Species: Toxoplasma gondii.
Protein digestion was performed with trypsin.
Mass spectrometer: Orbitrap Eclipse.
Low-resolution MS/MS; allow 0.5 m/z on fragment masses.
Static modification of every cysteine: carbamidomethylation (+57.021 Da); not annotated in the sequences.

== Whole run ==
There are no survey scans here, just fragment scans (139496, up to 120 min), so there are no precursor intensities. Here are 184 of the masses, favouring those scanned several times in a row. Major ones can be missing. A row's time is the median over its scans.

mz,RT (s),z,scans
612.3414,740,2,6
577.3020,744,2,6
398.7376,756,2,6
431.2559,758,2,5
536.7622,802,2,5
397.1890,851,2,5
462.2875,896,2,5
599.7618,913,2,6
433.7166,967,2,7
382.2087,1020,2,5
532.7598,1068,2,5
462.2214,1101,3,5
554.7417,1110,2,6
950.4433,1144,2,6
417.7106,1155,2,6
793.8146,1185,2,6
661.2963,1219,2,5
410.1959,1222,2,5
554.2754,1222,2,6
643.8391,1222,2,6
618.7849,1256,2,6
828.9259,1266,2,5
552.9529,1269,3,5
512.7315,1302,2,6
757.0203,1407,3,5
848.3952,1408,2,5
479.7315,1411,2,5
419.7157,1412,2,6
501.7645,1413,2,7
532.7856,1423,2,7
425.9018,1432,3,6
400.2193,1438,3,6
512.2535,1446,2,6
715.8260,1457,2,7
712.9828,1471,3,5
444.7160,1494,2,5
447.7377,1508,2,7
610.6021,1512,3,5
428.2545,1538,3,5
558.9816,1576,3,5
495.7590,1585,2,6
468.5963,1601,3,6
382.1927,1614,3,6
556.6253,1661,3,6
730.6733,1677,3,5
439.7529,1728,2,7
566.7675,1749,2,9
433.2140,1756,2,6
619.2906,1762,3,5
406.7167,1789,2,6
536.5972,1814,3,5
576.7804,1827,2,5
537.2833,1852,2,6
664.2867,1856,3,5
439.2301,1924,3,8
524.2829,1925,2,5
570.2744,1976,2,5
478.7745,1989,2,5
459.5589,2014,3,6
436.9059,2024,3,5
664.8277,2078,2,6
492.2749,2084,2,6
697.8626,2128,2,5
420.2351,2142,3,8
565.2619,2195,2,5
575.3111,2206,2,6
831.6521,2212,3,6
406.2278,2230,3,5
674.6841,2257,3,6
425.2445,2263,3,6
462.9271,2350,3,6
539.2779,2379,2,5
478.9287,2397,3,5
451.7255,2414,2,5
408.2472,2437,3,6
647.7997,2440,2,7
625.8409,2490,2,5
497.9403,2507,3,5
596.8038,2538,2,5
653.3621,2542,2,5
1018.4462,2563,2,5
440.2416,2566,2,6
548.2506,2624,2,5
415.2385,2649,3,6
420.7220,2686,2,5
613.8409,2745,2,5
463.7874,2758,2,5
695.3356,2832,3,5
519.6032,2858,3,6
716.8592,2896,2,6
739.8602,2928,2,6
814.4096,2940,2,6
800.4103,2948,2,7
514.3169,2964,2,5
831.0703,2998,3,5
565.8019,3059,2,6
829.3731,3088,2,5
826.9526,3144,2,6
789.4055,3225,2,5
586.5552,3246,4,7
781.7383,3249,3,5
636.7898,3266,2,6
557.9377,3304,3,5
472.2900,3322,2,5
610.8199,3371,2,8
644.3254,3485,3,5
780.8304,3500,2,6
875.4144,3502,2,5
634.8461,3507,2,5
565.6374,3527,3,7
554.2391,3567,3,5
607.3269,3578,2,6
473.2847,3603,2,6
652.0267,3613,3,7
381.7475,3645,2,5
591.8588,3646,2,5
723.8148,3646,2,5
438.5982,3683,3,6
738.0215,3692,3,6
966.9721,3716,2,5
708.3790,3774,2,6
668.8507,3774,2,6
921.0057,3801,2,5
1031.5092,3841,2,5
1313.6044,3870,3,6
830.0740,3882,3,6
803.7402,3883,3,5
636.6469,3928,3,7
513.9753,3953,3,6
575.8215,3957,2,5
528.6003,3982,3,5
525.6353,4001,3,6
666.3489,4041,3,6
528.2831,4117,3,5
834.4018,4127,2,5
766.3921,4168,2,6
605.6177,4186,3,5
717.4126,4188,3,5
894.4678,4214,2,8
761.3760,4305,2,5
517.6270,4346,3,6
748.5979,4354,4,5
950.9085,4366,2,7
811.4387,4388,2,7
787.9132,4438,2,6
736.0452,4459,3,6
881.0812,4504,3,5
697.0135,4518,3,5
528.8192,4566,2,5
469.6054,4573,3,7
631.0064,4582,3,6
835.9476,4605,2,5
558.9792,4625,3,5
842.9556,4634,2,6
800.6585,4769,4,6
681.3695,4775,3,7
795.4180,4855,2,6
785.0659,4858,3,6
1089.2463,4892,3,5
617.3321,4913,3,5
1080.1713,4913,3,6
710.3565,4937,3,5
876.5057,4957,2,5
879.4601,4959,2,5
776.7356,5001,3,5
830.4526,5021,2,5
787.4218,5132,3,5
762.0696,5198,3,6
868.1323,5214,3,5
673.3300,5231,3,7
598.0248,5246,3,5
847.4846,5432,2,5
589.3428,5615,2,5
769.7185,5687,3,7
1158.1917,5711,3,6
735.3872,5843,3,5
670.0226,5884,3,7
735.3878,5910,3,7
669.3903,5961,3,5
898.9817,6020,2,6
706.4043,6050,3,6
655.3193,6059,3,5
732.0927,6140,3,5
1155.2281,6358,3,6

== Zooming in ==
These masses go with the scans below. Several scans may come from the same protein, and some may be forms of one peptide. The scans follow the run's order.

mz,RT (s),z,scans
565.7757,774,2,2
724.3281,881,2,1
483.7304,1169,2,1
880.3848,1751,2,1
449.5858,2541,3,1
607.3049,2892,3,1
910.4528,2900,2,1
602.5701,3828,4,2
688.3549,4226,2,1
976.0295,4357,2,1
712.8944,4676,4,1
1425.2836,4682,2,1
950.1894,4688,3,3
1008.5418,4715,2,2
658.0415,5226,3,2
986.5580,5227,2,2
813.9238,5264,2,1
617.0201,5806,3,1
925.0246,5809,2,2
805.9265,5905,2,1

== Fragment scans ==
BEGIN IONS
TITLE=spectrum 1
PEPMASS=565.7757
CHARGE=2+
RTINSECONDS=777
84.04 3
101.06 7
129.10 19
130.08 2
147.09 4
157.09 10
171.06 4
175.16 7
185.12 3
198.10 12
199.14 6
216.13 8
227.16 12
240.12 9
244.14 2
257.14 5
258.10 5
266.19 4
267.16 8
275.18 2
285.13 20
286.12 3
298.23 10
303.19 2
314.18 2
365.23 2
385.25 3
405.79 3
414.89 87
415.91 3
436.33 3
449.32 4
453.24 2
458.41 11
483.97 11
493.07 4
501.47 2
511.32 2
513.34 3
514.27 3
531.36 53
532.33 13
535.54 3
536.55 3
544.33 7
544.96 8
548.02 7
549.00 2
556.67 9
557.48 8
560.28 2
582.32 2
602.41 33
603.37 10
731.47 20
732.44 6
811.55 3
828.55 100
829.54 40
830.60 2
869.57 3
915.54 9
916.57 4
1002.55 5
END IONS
Labelled peaks: 175.16 y1 +R | 531.36 y5 | 602.41 y6 +A | 731.47 y7 +E | 828.55 y8 +P | 414.89 y8²⁺ | 915.54 y9 +S | 458.41 y9²⁺ | 1002.55 y10 +S | 129.10 b2 +GA | 216.13 b3 +S | 303.19 b4 +S | 869.57 b10 | 157.09 y1-H2O | 244.14 y2-H2O | 513.34 y5-H2O | 514.27 y5-NH3 | 811.55 y8-NH3 | 198.10 b3-H2O | 285.13 b4-H2O | 511.32 b6-H2O | 582.32 b7-H2O | 101.06 a2 | 275.18 a4 | 556.67 parent-H2O²⁺ | 532.33 y5 iso1 | 603.37 y6 iso1 | 732.44 y7 iso1 | 829.54 y8 iso1 | 916.57 y9 iso1
Possible peptides: {"GASSPEAPATSR": "firm"}
Protein: ABC transporter transmembrane region domain-containing protein (TGME49_209190, A0A125YYJ9)

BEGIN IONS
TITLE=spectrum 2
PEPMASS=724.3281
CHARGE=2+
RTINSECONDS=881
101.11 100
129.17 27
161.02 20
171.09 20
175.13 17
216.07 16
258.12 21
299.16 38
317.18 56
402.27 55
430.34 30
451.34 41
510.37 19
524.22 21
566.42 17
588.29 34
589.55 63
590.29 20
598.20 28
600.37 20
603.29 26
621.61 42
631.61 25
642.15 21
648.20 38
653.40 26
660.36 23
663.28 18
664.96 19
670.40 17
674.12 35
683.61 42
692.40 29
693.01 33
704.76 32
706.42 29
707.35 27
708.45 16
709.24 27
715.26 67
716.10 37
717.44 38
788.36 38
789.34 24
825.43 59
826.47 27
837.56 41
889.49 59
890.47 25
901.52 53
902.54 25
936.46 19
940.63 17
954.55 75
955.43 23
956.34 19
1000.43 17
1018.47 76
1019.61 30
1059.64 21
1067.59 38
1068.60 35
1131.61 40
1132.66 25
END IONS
Labelled peaks: 175.13 y1 +R | 451.34 y3 +EM(+15.99) | 588.29 y4 +H | 717.44 y5 +E | 788.36 y6 +A | 889.49 y7 +T | 1018.47 y8 +E | 1131.61 y9 +L | 566.42 y9²⁺ | 674.12 y11²⁺ +SQ | 317.18 b3 +TSQ | 430.34 b4 +L | 660.36 b6 +ET | 1000.43 y8-H2O | 171.09 b2-H2O | 299.16 b3-H2O | 161.02 a2 | 402.27 a4 | 715.26 parent-H2O²⁺ | 789.34 y6 iso1 | 890.47 y7 iso1 | 1019.61 y8 iso1 | 1132.66 y9 iso1
Possible peptides: {"TSQLETAEHEM(+15.99)R": "firm"}
Protein: ABC transporter transmembrane region domain-containing protein (TGME49_209190, A0A125YYJ9)

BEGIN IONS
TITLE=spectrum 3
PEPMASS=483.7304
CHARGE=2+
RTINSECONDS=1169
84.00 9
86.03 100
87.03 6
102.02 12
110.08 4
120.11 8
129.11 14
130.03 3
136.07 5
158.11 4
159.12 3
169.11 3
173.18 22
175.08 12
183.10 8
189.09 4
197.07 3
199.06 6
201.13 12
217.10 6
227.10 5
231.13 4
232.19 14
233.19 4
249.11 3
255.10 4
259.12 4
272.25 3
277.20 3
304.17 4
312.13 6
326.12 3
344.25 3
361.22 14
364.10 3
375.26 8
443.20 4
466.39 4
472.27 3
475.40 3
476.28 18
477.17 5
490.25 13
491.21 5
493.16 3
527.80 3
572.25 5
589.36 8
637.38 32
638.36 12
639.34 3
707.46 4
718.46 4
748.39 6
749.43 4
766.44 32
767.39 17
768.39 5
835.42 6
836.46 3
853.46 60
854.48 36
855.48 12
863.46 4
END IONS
Labelled peaks: 175.08 y1 +R | 232.19 y2 +G | 361.22 y3 +E | 490.25 y4 +E | 637.38 y5 +F | 766.44 y6 +E | 853.46 y7 +S | 201.13 b2 +IS | 158.11 y1-NH3 | 344.25 y3-NH3 | 472.27 y4-H2O | 748.39 y6-H2O | 835.42 y7-H2O | 183.10 b2-H2O | 312.13 b3-H2O | 173.18 a2 | 120.11 imm F | 491.21 y4 iso1 | 638.36 y5 iso1 | 767.39 y6 iso1 | 854.48 y7 iso1
Possible peptides: {"ISEFEEGR": "firm"}
Protein: ABC transporter transmembrane region domain-containing protein (TGME49_209190, A0A125YYJ9)

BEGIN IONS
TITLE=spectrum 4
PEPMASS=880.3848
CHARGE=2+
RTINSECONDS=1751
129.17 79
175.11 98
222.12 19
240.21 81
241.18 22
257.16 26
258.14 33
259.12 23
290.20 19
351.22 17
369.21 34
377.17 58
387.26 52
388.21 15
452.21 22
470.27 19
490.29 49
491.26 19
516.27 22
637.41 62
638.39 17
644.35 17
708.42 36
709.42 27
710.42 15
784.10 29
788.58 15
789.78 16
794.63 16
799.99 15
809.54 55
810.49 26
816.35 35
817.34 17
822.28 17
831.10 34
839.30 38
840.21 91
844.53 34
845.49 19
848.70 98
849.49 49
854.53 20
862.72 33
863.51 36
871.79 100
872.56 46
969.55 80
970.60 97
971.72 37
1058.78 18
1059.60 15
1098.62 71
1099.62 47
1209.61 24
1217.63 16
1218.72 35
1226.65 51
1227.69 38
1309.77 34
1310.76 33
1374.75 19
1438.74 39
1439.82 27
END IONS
Labelled peaks: 175.11 y1 +R | 290.20 y2 +D | 377.17 y3 +S | 490.29 y4 +L | 637.41 y5 +F | 708.42 y6 +A | 809.54 y7 +T | 969.55 y8 +C | 1098.62 y9 +E | 1226.65 y10 +Q | 258.14 b2 +EK | 387.26 b3 +E | 1209.61 y10-NH3 | 240.21 b2-H2O | 369.21 b3-H2O | 516.27 b4-H2O | 644.35 b5-H2O | 871.79 parent-H2O²⁺ | 388.21 b3 iso1 | 491.26 y4 iso1 | 638.39 y5 iso1 | 810.49 y7 iso1 | 1099.62 y9 iso1 | 1227.69 y10 iso1
Possible peptides: {"EKEM(+15.99)QECTAFLSDR": "firm"}
Protein: ABC transporter transmembrane region domain-containing protein (TGME49_209190, A0A125YYJ9)

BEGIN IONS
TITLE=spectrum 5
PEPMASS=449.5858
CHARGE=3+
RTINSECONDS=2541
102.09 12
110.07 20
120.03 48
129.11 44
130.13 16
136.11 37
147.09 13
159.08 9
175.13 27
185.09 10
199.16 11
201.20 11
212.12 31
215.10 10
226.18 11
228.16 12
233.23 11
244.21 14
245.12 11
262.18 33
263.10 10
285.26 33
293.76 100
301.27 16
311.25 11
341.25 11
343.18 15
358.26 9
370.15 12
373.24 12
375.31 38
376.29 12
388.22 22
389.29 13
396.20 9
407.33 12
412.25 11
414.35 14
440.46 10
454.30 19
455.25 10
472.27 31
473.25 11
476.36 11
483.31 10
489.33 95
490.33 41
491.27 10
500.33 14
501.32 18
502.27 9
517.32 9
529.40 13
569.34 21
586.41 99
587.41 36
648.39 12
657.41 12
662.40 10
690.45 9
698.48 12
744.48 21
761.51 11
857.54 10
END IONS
Labelled peaks: 175.13 y1 +R | 262.18 y2 +S | 375.31 y3 +I | 489.33 y4 +N | 586.41 y5 +P | 293.76 y5²⁺ | 657.41 y6 +A | 744.48 y7 +S | 857.54 y8 +L | 215.10 b2 +VD | 343.18 b3 +K | 690.45 b6 +FLS | 761.51 b7 +A | 244.21 y2-H2O | 358.26 y3-NH3 | 569.34 y5-NH3 | 472.27 b4-H2O or y4-NH3 | 120.03 imm F | 376.29 y3 iso1 | 587.41 y5 iso1
Possible peptides: {"VDKFLSAPNISR": "firm"}
Protein: ABC transporter transmembrane region domain-containing protein (TGME49_209190, A0A125YYJ9)

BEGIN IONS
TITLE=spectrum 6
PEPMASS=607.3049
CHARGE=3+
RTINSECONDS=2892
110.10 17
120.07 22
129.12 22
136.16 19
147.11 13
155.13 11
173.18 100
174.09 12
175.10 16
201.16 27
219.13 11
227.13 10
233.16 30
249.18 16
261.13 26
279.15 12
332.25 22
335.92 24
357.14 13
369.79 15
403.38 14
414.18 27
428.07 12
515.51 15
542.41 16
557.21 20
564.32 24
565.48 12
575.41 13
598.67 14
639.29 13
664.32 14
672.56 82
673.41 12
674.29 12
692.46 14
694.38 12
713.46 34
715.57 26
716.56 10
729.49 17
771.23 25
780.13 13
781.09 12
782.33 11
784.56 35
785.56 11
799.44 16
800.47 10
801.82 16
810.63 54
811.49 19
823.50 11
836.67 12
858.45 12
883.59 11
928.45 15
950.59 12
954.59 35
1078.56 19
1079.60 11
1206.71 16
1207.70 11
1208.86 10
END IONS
Labelled peaks: 175.10 y1 +R | 564.32 y4 +ELF | 692.46 y5 +Q | 1078.56 y8 +EQE | 1206.71 y9 +Q | 672.56 y10²⁺ +H | 810.63 y12²⁺ +YI | 201.16 b2 +TV | 823.50 b13²⁺ | 674.29 y5-H2O | 173.18 a2 | 110.10 imm H | 120.07 imm F | 136.16 imm Y | 1079.60 y8 iso1 | 1207.70 y9 iso1
Possible peptides: {"TVYIHQEQEQELFR": "good"}
Protein: ABC transporter transmembrane region domain-containing protein (TGME49_209190, A0A125YYJ9)

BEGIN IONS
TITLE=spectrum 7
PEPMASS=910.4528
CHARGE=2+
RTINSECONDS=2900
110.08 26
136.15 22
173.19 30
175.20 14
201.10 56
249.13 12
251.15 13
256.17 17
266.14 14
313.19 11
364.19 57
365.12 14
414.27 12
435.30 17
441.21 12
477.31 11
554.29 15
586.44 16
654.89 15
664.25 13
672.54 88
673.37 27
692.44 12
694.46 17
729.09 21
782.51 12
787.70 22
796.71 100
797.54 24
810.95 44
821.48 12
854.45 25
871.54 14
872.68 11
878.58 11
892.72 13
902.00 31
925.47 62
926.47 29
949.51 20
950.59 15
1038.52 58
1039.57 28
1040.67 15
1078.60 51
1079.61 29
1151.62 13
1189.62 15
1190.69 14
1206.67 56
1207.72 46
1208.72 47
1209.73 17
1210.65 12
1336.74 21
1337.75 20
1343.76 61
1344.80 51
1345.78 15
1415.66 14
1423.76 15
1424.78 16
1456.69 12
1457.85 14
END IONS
The same neutral mass as scan 6, in a different charge state and at about the same time. Recurring here: scan 6's b2, y1, y5, y8, y9 and y10²⁺.
Labelled peaks: 175.20 y1 +R | 435.30 y3 +LF | 692.44 y5 +QE | 821.48 y6 +E | 949.51 y7 +Q | 1078.60 y8 +E | 1206.67 y9 +Q | 1343.76 y10 +H | 672.54 y10²⁺ | 1456.69 y11 +I | 729.09 y11²⁺ | 201.10 b2 +TV | 364.19 b3 +Y | 477.31 b4 +I | 871.54 b7 +HQE | 1189.62 y9-NH3 | 854.45 b7-NH3 | 173.19 a2 | 586.44 a5 | 110.08 imm H | 136.15 imm Y | 365.12 b3 iso1 | 950.59 y7 iso1 | 1079.61 y8 iso1 | 1190.69 y9-NH3 iso1 | 1207.72 y9 iso1 | 1344.80 y10 iso1
Possible peptides: {"TVYIHQEQEQELFR": "firm"}
Protein: ABC transporter transmembrane region domain-containing protein (TGME49_209190, A0A125YYJ9)

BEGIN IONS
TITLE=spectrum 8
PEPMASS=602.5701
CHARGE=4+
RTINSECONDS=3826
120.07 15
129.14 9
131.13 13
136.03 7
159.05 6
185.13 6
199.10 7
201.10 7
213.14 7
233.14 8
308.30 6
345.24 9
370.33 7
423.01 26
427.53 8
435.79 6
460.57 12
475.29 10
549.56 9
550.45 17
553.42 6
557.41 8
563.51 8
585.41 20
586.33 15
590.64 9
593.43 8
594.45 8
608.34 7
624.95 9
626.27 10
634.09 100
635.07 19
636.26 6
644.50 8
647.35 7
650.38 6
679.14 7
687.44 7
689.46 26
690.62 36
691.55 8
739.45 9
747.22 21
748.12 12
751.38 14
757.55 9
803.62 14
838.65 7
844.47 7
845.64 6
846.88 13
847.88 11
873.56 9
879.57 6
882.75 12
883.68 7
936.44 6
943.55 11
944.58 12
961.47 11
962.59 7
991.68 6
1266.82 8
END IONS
Labelled peaks: 475.29 y4 | 961.47 y9 | 1266.82 y12 +PAH | 634.09 y12²⁺ | 423.01 y12³⁺ | 690.62 y13²⁺ +L | 747.22 y14²⁺ +L | 846.88 y16²⁺ +SL | 882.75 y17²⁺ +A | 159.05 b2 +SA | 644.50 b7 | 943.55 y9-H2O | 944.58 y9-NH3 | 624.95 y12-H2O²⁺ | 626.27 b7-H2O | 131.13 a2 | 687.44 a8 | 585.41 y11²⁺ or y5-H2O | 803.62 y15²⁺ or y7 | 873.56 y17-H2O²⁺ or y8-NH3 | 962.59 y9 iso1
Possible peptides: {"SAPTSSLASLLLPAHASEAKNEGR": "firm"}
Protein: ABC transporter transmembrane region domain-containing protein (TGME49_209190, A0A125YYJ9)

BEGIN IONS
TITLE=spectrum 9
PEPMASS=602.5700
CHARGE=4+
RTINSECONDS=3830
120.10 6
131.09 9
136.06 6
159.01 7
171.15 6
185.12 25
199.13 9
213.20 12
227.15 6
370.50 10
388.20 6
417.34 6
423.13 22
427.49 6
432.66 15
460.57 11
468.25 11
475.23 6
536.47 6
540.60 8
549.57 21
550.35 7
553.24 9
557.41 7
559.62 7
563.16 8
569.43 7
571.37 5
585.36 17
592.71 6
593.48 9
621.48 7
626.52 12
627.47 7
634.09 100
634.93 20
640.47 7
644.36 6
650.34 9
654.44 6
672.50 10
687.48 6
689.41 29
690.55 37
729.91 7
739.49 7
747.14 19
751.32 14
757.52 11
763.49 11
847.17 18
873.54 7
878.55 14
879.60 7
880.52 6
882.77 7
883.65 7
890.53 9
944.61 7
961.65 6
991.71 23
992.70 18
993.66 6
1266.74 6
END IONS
The same precursor as scan 8 and at about the same time. Recurring here: scan 8's y9, y12, y12²⁺, y12³⁺, y13²⁺, y14²⁺, y16²⁺ and y17²⁺.
Labelled peaks: 475.23 y4 | 890.53 y8 | 961.65 y9 +A | 1266.74 y12 +PAH | 634.09 y12²⁺ | 423.13 y12³⁺ | 690.55 y13²⁺ +L | 747.14 y14²⁺ +L | 847.17 y16²⁺ +SL | 882.77 y17²⁺ +A | 626.52 y18³⁺ +L | 159.01 b2 +SA | 644.36 b7 | 571.37 b12²⁺ | 131.09 a2 | 585.36 y5-H2O or y11²⁺
Possible peptides: {"SAPTSSLASLLLPAHASEAKNEGR": "firm"}
Protein: ABC transporter transmembrane region domain-containing protein (TGME49_209190, A0A125YYJ9)

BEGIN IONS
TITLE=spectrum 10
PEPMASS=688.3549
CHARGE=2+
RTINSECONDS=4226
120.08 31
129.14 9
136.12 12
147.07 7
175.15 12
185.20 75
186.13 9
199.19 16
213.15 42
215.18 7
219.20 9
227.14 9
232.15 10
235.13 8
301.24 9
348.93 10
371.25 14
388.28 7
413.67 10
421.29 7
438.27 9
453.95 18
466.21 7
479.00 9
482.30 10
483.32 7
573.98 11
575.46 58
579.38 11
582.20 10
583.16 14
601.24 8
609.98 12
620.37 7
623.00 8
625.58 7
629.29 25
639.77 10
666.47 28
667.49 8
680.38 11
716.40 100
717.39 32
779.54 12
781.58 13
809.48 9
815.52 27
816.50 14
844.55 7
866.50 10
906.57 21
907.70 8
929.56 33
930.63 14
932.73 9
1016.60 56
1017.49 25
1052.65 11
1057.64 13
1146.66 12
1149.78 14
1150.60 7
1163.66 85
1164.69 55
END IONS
Labelled peaks: 175.15 y1 +R | 232.15 y2 +G | 482.30 y4 +SY | 629.29 y5 +F | 716.40 y6 +S | 815.52 y7 +V | 929.56 y8 +N | 1016.60 y9 +S | 1163.66 y10 +F | 213.15 b2 +IV | 215.18 y2-NH3 | 1146.66 y10-NH3 | 623.00 y11-H2O²⁺ | 185.20 a2 | 120.08 imm F | 136.12 imm Y | 717.39 y6 iso1 | 816.50 y7 iso1 | 930.63 y8 iso1 | 1017.49 y9 iso1 | 1164.69 y10 iso1
Possible peptides: {"IVFSNVSFSYGR": "firm"}
Protein: ABC transporter transmembrane region domain-containing protein (TGME49_209190, A0A125YYJ9)

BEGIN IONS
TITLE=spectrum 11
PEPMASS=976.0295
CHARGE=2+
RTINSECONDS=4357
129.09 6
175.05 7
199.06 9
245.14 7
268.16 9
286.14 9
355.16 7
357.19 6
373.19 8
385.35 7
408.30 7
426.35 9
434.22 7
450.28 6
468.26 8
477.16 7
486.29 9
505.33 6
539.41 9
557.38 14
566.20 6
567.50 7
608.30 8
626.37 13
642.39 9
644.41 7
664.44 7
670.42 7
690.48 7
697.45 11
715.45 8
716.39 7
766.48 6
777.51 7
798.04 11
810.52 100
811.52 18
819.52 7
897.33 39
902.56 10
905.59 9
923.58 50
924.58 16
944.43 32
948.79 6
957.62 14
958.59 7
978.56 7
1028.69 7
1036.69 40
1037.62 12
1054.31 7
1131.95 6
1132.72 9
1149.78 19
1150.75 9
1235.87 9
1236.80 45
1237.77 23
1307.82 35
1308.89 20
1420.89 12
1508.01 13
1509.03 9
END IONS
Compared with scan 9, this peptide measures about 456.21 Da lighter. The peaks in common include scan 9's b7. Moved by the same mass: scan 9's y8 to 434.22 (y4 here), y9 to 505.33 (y5 here), y12 to 810.52 (y8 here).
Labelled peaks: 434.22 y4 | 505.33 y5 +A | 642.39 y6 +H | 810.52 y8 +PA | 923.58 y9 +L | 1036.69 y10 +L | 1149.78 y11 +L | 1236.80 y12 +S | 1307.82 y13 +A | 1420.89 y14 +L | 1508.01 y15 +S | 798.04 y16²⁺ +S | 897.33 y18²⁺ +PT | 357.19 b4 | 644.41 b7 +SSL | 715.45 b8 +A | 1028.69 b11 +SLL | 905.59 y9-H2O | 1132.72 y11-NH3 | 426.35 b5-H2O | 626.37 b7-H2O | 697.45 b8-H2O | 811.52 y8 iso1 | 924.58 y9 iso1 | 1037.62 y10 iso1 | 1150.75 y11 iso1 | 1237.77 y12 iso1 | 1308.89 y13 iso1 | 1509.03 y15 iso1
Possible peptides: {"SAPTSSLASLLLPAHASEAK": "firm"}
Protein: ABC transporter transmembrane region domain-containing protein (TGME49_209190, A0A125YYJ9)

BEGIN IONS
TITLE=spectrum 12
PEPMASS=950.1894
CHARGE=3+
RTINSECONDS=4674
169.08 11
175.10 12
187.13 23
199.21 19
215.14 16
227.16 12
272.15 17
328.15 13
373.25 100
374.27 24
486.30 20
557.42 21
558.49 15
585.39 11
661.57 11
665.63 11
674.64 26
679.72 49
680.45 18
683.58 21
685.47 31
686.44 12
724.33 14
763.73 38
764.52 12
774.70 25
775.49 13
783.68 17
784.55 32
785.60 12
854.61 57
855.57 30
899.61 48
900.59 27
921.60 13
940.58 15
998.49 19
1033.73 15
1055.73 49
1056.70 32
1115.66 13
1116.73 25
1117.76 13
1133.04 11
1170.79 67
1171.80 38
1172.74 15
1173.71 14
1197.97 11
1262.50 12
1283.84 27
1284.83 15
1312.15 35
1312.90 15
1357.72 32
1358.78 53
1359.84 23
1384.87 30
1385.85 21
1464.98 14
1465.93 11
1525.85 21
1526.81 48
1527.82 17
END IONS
Labelled peaks: 175.10 y1 +R | 373.25 y3 +PT | 187.13 y3²⁺ | 486.30 y4 +I | 557.42 y5 +A | 685.47 y6 +Q | 784.55 y7 +V | 899.61 y8 +D | 1055.73 y10 +GV | 1170.79 y11 +D | 1283.84 y12 +L | 1384.87 y13 +T | 1133.04 y21²⁺ | 1312.15 y24²⁺ +TQE | 227.16 b2 +LL | 585.39 b5 +TQE | 854.61 b7 +LR | 683.58 b12²⁺ | 1464.98 b13 +V | 783.68 b14²⁺ +T | 940.58 y18-H2O²⁺ | 680.45 b6-H2O | 774.70 b14-H2O²⁺ | 199.21 a2 | 998.49 y19²⁺ or y9 | 374.27 y3 iso1 | 686.44 y6 iso1 | 785.60 y7 iso1 | 855.57 b7 iso1 | 900.59 y8 iso1 | 1056.70 y10 iso1 | 1171.80 y11 iso1 | 1284.83 y12 iso1 | 1385.85 y13 iso1 | 1465.93 b13 iso1
Possible peptides: {"LLTQELRPQQGTVTLDGVDVQAIPTR": "firm"}
Protein: ABC transporter transmembrane region domain-containing protein (TGME49_209190, A0A125YYJ9)

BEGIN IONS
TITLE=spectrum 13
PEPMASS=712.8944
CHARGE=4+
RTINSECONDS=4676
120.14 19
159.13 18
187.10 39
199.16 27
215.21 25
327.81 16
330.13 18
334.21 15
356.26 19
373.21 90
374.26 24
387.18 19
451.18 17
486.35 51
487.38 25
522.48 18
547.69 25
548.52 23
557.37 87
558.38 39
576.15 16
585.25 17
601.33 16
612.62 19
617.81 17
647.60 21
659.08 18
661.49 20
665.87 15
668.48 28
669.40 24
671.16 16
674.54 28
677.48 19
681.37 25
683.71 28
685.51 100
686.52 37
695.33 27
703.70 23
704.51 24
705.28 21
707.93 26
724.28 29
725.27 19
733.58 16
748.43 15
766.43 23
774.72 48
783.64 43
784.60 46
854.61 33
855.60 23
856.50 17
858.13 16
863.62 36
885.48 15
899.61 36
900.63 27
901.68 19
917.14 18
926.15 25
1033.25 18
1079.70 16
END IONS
The same neutral mass as scan 12, at another charge and at about the same time. The peaks in common include scan 12's b12²⁺, b14²⁺, y3, y4, y5, y6, y7 and y8.
Labelled peaks: 373.21 y3 +PTR | 486.35 y4 +I | 557.37 y5 +A | 685.51 y6 +Q | 784.60 y7 +V | 899.61 y8 +D | 885.48 y17²⁺ | 854.61 b7 | 1079.70 b9 +PQ | 683.71 b12²⁺ +QGT | 783.64 b14²⁺ +VT | 926.15 b17²⁺ +LDG | 1033.25 b19²⁺ +VD | 356.26 y3-NH3 | 668.48 y6-NH3 | 774.72 b14-H2O²⁺ | 917.14 b17-H2O²⁺ | 374.26 y3 iso1 | 558.38 y5 iso1 | 686.52 y6 iso1 | 855.60 b7 iso1
Possible peptides: {"LLTQELRPQQGTVTLDGVDVQAIPTR": "firm"}
Protein: ABC transporter transmembrane region domain-containing protein (TGME49_209190, A0A125YYJ9)

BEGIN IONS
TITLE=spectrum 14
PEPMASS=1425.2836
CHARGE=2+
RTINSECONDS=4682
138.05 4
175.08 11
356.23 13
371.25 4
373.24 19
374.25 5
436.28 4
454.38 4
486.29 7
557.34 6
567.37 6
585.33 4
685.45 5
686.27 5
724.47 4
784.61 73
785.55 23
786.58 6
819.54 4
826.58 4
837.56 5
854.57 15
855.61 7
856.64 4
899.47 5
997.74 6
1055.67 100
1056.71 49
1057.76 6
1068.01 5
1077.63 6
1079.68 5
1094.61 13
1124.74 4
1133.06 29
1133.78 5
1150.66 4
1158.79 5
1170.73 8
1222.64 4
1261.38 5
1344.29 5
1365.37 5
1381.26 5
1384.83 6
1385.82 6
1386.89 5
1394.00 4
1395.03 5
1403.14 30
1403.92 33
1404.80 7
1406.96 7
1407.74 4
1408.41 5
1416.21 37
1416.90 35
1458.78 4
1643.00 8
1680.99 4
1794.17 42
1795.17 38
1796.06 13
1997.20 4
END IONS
Labelled peaks: 175.08 y1 +R | 373.24 y3 +PT | 486.29 y4 +I | 685.45 y6 +QA | 784.61 y7 +V | 899.47 y8 +D | 1055.67 y10 +GV | 1170.73 y11 +D | 1384.83 y13 +TL | 1133.06 y21²⁺ | 1261.38 y23²⁺ +QE | 585.33 b5 | 854.57 b7 +LR | 1079.68 b9 +PQ | 1794.17 b16 | 356.23 y3-NH3 | 567.37 b5-H2O | 837.56 b7-NH3 | 826.58 a7 | 1416.21 parent-H2O²⁺ | 374.25 y3 iso1 | 785.55 y7 iso1 | 855.61 b7 iso1 | 1056.71 y10 iso1 | 1385.82 y13 iso1 | 1795.17 b16 iso1
Possible peptides: {"LLTQELRPQQGTVTLDGVDVQAIPTR via the M+1 peak": "firm"}
Protein: ABC transporter transmembrane region domain-containing protein (TGME49_209190, A0A125YYJ9)

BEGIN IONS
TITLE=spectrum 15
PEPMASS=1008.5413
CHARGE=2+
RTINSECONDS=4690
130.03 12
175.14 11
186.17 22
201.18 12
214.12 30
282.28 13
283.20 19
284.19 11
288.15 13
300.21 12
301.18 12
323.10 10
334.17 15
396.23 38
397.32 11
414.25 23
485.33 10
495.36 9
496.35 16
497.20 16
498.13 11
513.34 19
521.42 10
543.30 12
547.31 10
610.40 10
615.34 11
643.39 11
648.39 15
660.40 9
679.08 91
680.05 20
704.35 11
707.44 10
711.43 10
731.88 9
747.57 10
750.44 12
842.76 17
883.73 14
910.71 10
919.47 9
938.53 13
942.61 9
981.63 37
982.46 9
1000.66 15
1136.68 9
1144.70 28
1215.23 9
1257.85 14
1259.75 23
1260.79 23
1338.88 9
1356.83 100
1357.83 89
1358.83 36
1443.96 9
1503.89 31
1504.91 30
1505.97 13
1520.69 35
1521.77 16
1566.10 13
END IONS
Labelled peaks: 547.31 y7 | 648.39 y8 +T | 747.57 y9 +V | 919.47 y11 +TA | 1259.75 y15 | 1356.83 y16 +P | 679.08 y16²⁺ | 1503.89 y17 +F | 214.12 b2 +NV | 301.18 b3 +S | 414.25 b4 +L | 513.34 b5 +V | 660.40 b6 +F | 283.20 b3-H2O | 396.23 b4-H2O | 495.36 b5-H2O | 496.35 b5-NH3 | 643.39 b6-NH3 | 981.63 b10-NH3 | 485.33 a5 | 186.17 a2 or y2-H2O | 982.46 b10-NH3 iso1 | 1357.83 y16 iso1 | 1504.91 y17 iso1
Possible peptides: {"NVSLVFPPGSVTAVTGASGAGK": "good"}
Protein: ABC transporter transmembrane region domain-containing protein (TGME49_209190, A0A125YYJ9)

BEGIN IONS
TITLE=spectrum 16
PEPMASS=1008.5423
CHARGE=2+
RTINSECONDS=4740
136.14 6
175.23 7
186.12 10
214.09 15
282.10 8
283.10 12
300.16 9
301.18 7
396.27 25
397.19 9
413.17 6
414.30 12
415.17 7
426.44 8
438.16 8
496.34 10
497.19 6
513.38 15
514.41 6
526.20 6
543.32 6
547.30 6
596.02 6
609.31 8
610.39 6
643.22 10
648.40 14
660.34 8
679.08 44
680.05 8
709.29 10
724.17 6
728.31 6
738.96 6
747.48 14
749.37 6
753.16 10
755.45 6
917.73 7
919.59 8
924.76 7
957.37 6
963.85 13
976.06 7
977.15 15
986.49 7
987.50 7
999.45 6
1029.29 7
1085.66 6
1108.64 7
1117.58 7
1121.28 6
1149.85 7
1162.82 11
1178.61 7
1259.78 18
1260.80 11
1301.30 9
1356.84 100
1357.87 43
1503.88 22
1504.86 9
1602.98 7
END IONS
The same precursor as scan 15. Recurring here: that scan's y7, y8, y9, y11, y15, y16, y16²⁺ and y17.
Labelled peaks: 547.30 y7 | 648.40 y8 +T | 747.48 y9 +V | 919.59 y11 +TA | 1162.82 y14 +GSV | 1259.78 y15 +P | 1356.84 y16 +P | 679.08 y16²⁺ | 1503.88 y17 +F | 1602.98 y18 +V | 214.09 b2 +NV | 301.18 b3 +S | 414.30 b4 +L | 513.38 b5 +V | 660.34 b6 +F | 283.10 b3-H2O | 396.27 b4-H2O | 496.34 b5-NH3 | 186.12 a2 or y2-H2O | 514.41 b5 iso1 | 1260.80 y15 iso1 | 1357.87 y16 iso1 | 1504.86 y17 iso1
Possible peptides: {"NVSLVFPPGSVTAVTGASGAGK": "firm"}
Protein: ABC transporter transmembrane region domain-containing protein (TGME49_209190, A0A125YYJ9)

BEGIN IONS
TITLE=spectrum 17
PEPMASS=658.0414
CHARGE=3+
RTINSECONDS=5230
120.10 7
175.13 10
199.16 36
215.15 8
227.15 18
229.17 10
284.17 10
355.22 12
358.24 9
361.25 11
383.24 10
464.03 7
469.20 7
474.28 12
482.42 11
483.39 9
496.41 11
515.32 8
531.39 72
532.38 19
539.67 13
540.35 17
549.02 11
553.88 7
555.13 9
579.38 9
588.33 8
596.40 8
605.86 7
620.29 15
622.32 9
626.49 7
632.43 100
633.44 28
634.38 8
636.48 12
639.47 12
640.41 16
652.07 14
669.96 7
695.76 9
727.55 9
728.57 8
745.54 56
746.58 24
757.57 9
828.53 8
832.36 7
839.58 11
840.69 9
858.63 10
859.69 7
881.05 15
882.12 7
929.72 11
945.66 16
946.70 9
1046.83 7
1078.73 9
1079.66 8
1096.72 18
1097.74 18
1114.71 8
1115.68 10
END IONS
Labelled peaks: 175.13 y1 +R | 361.25 y3 +SV | 474.28 y4 +L | 531.39 y5 +G | 632.43 y6 +T | 745.54 y7 +L | 858.63 y8 +L | 945.66 y9 +S | 1046.83 y10 +T | 227.15 b2 +LI | 284.17 b3 +G | 383.24 b4 +V | 482.42 b5 +V | 596.40 b6 +N | 839.58 b8 +NE | 464.03 b9²⁺ +S | 1114.71 b11 +TS | 727.55 y7-H2O | 1115.68 y11-H2O | 579.38 b6-NH3 | 549.02 b11-H2O²⁺ | 199.16 a2 | 652.07 parent-H2O³⁺ | 532.38 y5 iso1 | 633.44 y6 iso1 | 746.58 y7 iso1 | 946.70 y9 iso1
Possible peptides: {"LIGVVNNESTSLLTGLSVR": "firm"}
Protein: ABC transporter transmembrane region domain-containing protein (TGME49_209190, A0A125YYJ9)

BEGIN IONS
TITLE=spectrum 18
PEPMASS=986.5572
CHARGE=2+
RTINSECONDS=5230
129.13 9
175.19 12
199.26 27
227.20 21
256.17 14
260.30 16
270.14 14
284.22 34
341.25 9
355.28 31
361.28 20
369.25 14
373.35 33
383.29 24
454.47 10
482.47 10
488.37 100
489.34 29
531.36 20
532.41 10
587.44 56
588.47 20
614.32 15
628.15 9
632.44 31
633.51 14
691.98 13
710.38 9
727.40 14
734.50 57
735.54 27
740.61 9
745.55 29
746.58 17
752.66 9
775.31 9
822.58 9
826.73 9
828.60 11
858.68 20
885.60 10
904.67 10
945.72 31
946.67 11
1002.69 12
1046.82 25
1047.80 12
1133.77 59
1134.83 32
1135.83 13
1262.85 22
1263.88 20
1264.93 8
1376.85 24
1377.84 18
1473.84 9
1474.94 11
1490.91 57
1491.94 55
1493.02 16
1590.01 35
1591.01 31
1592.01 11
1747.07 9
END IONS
Same neutral mass as scan 17, at another charge and at about the same time. Recurring here: scan 17's y1, y3, y5, y6, y7, y8, y9 and y10.
Labelled peaks: 175.19 y1 +R | 361.28 y3 +SV | 531.36 y5 +GL | 632.44 y6 +T | 745.55 y7 +L | 858.68 y8 +L | 945.72 y9 +S | 1046.82 y10 +T | 1133.77 y11 +S | 1262.85 y12 +E | 1376.85 y13 +N | 1490.91 y14 +N | 1590.01 y15 +V | 227.20 b2 +LI | 284.22 b3 +G | 383.29 b4 +V | 482.47 b5 +V | 710.38 b7 +NN | 1473.84 y14-NH3 | 822.58 b8-NH3 | 199.26 a2 | 355.28 a4 | 454.47 a5 | 256.17 a3 or y2-H2O | 633.51 y6 iso1 | 746.58 y7 iso1 | 946.67 y9 iso1 | 1047.80 y10 iso1 | 1134.83 y11 iso1 | 1263.88 y12 iso1 | 1377.84 y13 iso1 | 1491.94 y14 iso1 | 1591.01 y15 iso1
Possible peptides: {"LIGVVNNESTSLLTGLSVR": "firm"}
Protein: ABC transporter transmembrane region domain-containing protein (TGME49_209190, A0A125YYJ9)

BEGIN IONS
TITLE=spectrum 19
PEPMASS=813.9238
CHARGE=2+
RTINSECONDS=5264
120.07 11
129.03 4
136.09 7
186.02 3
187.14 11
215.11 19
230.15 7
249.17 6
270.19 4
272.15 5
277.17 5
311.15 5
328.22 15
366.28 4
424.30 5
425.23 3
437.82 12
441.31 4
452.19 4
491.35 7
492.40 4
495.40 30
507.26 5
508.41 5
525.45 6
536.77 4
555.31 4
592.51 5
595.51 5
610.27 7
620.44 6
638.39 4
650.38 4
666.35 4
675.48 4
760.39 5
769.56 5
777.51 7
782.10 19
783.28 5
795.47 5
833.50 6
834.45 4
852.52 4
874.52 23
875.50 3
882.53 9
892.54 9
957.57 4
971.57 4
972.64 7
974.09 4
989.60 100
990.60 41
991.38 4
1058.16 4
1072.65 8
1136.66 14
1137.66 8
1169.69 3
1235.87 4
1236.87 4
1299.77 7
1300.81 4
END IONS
Labelled peaks: 595.51 y4 | 795.47 y6 +SL | 892.54 y7 +P | 989.60 y8 +P | 495.40 y8²⁺ | 1136.66 y9 +M(+15.99) | 1299.77 y10 +Y | 650.38 y10²⁺ | 215.11 b2 +TL | 328.22 b3 +L | 491.35 b4 +Y | 638.39 b5 +M(+15.99) | 777.51 y6-H2O | 874.52 y7-H2O | 437.82 y7-H2O²⁺ | 971.57 y8-H2O | 972.64 y8-NH3 | 620.44 b5-H2O | 187.14 a2 | 120.07 imm F | 136.09 imm Y | 990.60 y8 iso1 | 1137.66 y9 iso1 | 1300.81 y10 iso1
Possible peptides: {"TLLYM(+15.99)PPSLFLCR": "firm"}
Protein: ABC transporter transmembrane region domain-containing protein (TGME49_209190, A0A125YYJ9)

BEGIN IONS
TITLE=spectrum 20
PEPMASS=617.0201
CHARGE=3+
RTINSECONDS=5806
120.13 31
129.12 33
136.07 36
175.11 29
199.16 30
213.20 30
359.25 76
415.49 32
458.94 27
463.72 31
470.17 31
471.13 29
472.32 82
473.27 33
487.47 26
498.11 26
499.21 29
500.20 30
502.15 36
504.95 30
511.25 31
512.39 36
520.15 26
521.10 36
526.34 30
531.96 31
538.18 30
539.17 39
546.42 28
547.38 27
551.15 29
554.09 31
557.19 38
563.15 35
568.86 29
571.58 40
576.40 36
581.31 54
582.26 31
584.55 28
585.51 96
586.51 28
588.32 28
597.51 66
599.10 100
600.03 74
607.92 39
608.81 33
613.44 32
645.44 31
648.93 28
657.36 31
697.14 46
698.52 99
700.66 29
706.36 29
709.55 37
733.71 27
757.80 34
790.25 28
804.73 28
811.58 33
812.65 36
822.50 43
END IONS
Labelled peaks: 175.11 y1 +R | 359.25 y3 +SP | 472.32 y4 +I | 585.51 y5 +L | 698.52 y6 +L | 811.58 y7 +L | 706.36 y14²⁺ | 538.18 b5 | 576.40 b12²⁺ | 520.15 b11²⁺ or b5-H2O | 136.07 imm Y | 473.27 y4 iso1 | 586.51 y5 iso1
Possible peptides: {"YTSSVVGGSSLLLLISPR": "good"}
Protein: ABC transporter transmembrane region domain-containing protein (TGME49_209190, A0A125YYJ9)

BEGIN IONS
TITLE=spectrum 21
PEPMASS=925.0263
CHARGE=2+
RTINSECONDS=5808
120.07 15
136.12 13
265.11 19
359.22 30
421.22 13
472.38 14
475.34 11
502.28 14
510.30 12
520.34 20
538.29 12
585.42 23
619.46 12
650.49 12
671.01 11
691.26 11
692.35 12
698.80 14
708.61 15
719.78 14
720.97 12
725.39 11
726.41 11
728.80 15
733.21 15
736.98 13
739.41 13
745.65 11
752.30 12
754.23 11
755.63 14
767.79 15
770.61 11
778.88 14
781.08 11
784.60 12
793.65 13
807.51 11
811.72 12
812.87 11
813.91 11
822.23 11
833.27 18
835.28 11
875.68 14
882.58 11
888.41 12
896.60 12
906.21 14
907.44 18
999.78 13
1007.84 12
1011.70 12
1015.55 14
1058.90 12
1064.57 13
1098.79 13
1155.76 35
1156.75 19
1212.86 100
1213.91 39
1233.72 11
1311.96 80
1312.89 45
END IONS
Same neutral mass as scan 20, in a different charge state and at about the same time. The peaks in common include scan 20's b5, y3, y4, y5 and y7.
Labelled peaks: 359.22 y3 +SPR | 472.38 y4 +I | 585.42 y5 +L | 811.72 y7 +LL | 1011.70 y9 +SL | 1098.79 y10 +S | 1155.76 y11 +G | 1212.86 y12 +G | 1311.96 y13 +V | 265.11 b2 +YT | 538.29 b5 +SSV | 421.22 b4-H2O | 520.34 b5-H2O | 619.46 b6-H2O | 907.44 b10-H2O | 510.30 a5 | 1156.75 y11 iso1 | 1213.91 y12 iso1 | 1312.89 y13 iso1
Possible peptides: {"YTSSVVGGSSLLLLISPR": "firm"}
Protein: ABC transporter transmembrane region domain-containing protein (TGME49_209190, A0A125YYJ9)

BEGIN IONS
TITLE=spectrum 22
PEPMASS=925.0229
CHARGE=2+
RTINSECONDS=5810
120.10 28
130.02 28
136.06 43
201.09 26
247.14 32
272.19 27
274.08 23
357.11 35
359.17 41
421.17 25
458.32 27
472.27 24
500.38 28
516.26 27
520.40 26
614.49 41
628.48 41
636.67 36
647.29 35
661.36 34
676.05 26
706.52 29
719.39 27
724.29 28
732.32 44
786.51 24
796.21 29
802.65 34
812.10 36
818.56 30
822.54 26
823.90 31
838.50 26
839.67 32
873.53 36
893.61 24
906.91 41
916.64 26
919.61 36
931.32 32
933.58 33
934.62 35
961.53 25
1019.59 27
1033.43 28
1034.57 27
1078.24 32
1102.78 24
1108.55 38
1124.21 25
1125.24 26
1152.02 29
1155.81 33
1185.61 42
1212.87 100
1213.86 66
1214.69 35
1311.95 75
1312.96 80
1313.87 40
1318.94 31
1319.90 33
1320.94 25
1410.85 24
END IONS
The same precursor as scan 21 and at about the same time. The peaks in common include that scan's y3, y4, y11, y12 and y13.
Labelled peaks: 272.19 y2 +PR | 359.17 y3 +S | 472.27 y4 +I | 1155.81 y11 | 1212.87 y12 +G | 1311.95 y13 +V | 1410.85 y14 +V | 838.50 b9 | 247.14 b2-H2O | 421.17 b4-H2O | 520.40 b5-H2O | 1213.86 y12 iso1
Possible peptides: {"YTSSVVGGSSLLLLISPR": "firm"}
Protein: ABC transporter transmembrane region domain-containing protein (TGME49_209190, A0A125YYJ9)

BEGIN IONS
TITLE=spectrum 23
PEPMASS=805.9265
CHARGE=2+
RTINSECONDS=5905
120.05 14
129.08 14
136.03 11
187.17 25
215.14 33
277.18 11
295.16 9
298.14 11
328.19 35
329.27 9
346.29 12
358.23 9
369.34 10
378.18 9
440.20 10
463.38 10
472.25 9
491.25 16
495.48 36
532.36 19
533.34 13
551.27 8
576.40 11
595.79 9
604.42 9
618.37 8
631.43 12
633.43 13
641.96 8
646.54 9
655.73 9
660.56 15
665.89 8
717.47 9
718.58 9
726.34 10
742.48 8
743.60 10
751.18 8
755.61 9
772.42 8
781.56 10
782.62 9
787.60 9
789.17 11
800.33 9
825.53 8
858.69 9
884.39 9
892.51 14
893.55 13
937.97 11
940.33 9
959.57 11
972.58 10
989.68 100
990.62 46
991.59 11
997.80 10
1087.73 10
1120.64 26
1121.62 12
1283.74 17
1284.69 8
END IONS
Relative to scan 19, the neutral mass is about 15.99 Da lighter. Recurring here: that scan's b2, b3, b4, y7, y8 and y8²⁺. Moved by the same mass: that scan's y9 to 1120.64, y10 to 1283.74.
Labelled peaks: 892.51 y7 | 989.68 y8 +P | 495.48 y8²⁺ | 1120.64 y9 +M | 1283.74 y10 +Y | 755.61 y12²⁺ +LL | 215.14 b2 +TL | 328.19 b3 +L | 491.25 b4 +Y | 972.58 y8-NH3 | 604.42 b5-H2O | 187.17 a2 | 463.38 a4 | 120.05 imm F | 136.03 imm Y | 990.62 y8 iso1 | 1121.62 y9 iso1 | 1284.69 y10 iso1
Possible peptides: {"TLLYMPPSLFLCR": "firm"}
Protein: ABC transporter transmembrane region domain-containing protein (TGME49_209190, A0A125YYJ9)

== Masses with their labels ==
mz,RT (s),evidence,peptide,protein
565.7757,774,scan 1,GASSPEAPATSR,ABC transporter transmembrane region domain-containing protein (A0A125YYJ9)
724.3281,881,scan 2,TSQLETAEHEM(+15.99)R,ABC transporter transmembrane region domain-containing protein (A0A125YYJ9)
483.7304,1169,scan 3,ISEFEEGR,ABC transporter transmembrane region domain-containing protein (A0A125YYJ9)
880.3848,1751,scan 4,EKEM(+15.99)QECTAFLSDR,ABC transporter transmembrane region domain-containing protein (A0A125YYJ9)
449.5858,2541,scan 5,VDKFLSAPNISR,ABC transporter transmembrane region domain-containing protein (A0A125YYJ9)
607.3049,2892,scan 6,TVYIHQEQEQELFR,ABC transporter transmembrane region domain-containing protein (A0A125YYJ9)
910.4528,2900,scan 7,TVYIHQEQEQELFR,ABC transporter transmembrane region domain-containing protein (A0A125YYJ9)
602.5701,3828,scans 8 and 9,SAPTSSLASLLLPAHASEAKNEGR,ABC transporter transmembrane region domain-containing protein (A0A125YYJ9)
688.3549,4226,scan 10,IVFSNVSFSYGR,ABC transporter transmembrane region domain-containing protein (A0A125YYJ9)
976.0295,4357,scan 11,SAPTSSLASLLLPAHASEAK,ABC transporter transmembrane region domain-containing protein (A0A125YYJ9)
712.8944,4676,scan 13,LLTQELRPQQGTVTLDGVDVQAIPTR,ABC transporter transmembrane region domain-containing protein (A0A125YYJ9)
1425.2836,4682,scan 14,LLTQELRPQQGTVTLDGVDVQAIPTR via the M+1 peak,ABC transporter transmembrane region domain-containing protein (A0A125YYJ9)
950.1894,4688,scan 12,LLTQELRPQQGTVTLDGVDVQAIPTR,ABC transporter transmembrane region domain-containing protein (A0A125YYJ9)
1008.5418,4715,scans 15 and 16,NVSLVFPPGSVTAVTGASGAGK,ABC transporter transmembrane region domain-containing protein (A0A125YYJ9)
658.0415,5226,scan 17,LIGVVNNESTSLLTGLSVR,ABC transporter transmembrane region domain-containing protein (A0A125YYJ9)
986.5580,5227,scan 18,LIGVVNNESTSLLTGLSVR,ABC transporter transmembrane region domain-containing protein (A0A125YYJ9)
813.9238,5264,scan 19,TLLYM(+15.99)PPSLFLCR,ABC transporter transmembrane region domain-containing protein (A0A125YYJ9)
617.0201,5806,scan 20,YTSSVVGGSSLLLLISPR,ABC transporter transmembrane region domain-containing protein (A0A125YYJ9)
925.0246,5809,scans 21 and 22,YTSSVVGGSSLLLLISPR,ABC transporter transmembrane region domain-containing protein (A0A125YYJ9)
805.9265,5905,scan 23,TLLYMPPSLFLCR,ABC transporter transmembrane region domain-containing protein (A0A125YYJ9)

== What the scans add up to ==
- Scans 1, 2, 3, 4, 5, 6, 7, 8, 9, 10, 11, 12, 13, 14, 15, 16, 17, 18, 19, 20, 21, 22 and 23: 14 peptides of ABC transporter transmembrane region domain-containing protein (TGME49_209190, A0A125YYJ9). These scans cover residues 8-19, 151-162, 172-184, 214-231, 262-275, 281-294, 446-453, 467-478, 486-509, 529-550, 556-581, 587-605 and 638-649 of its 798 residues.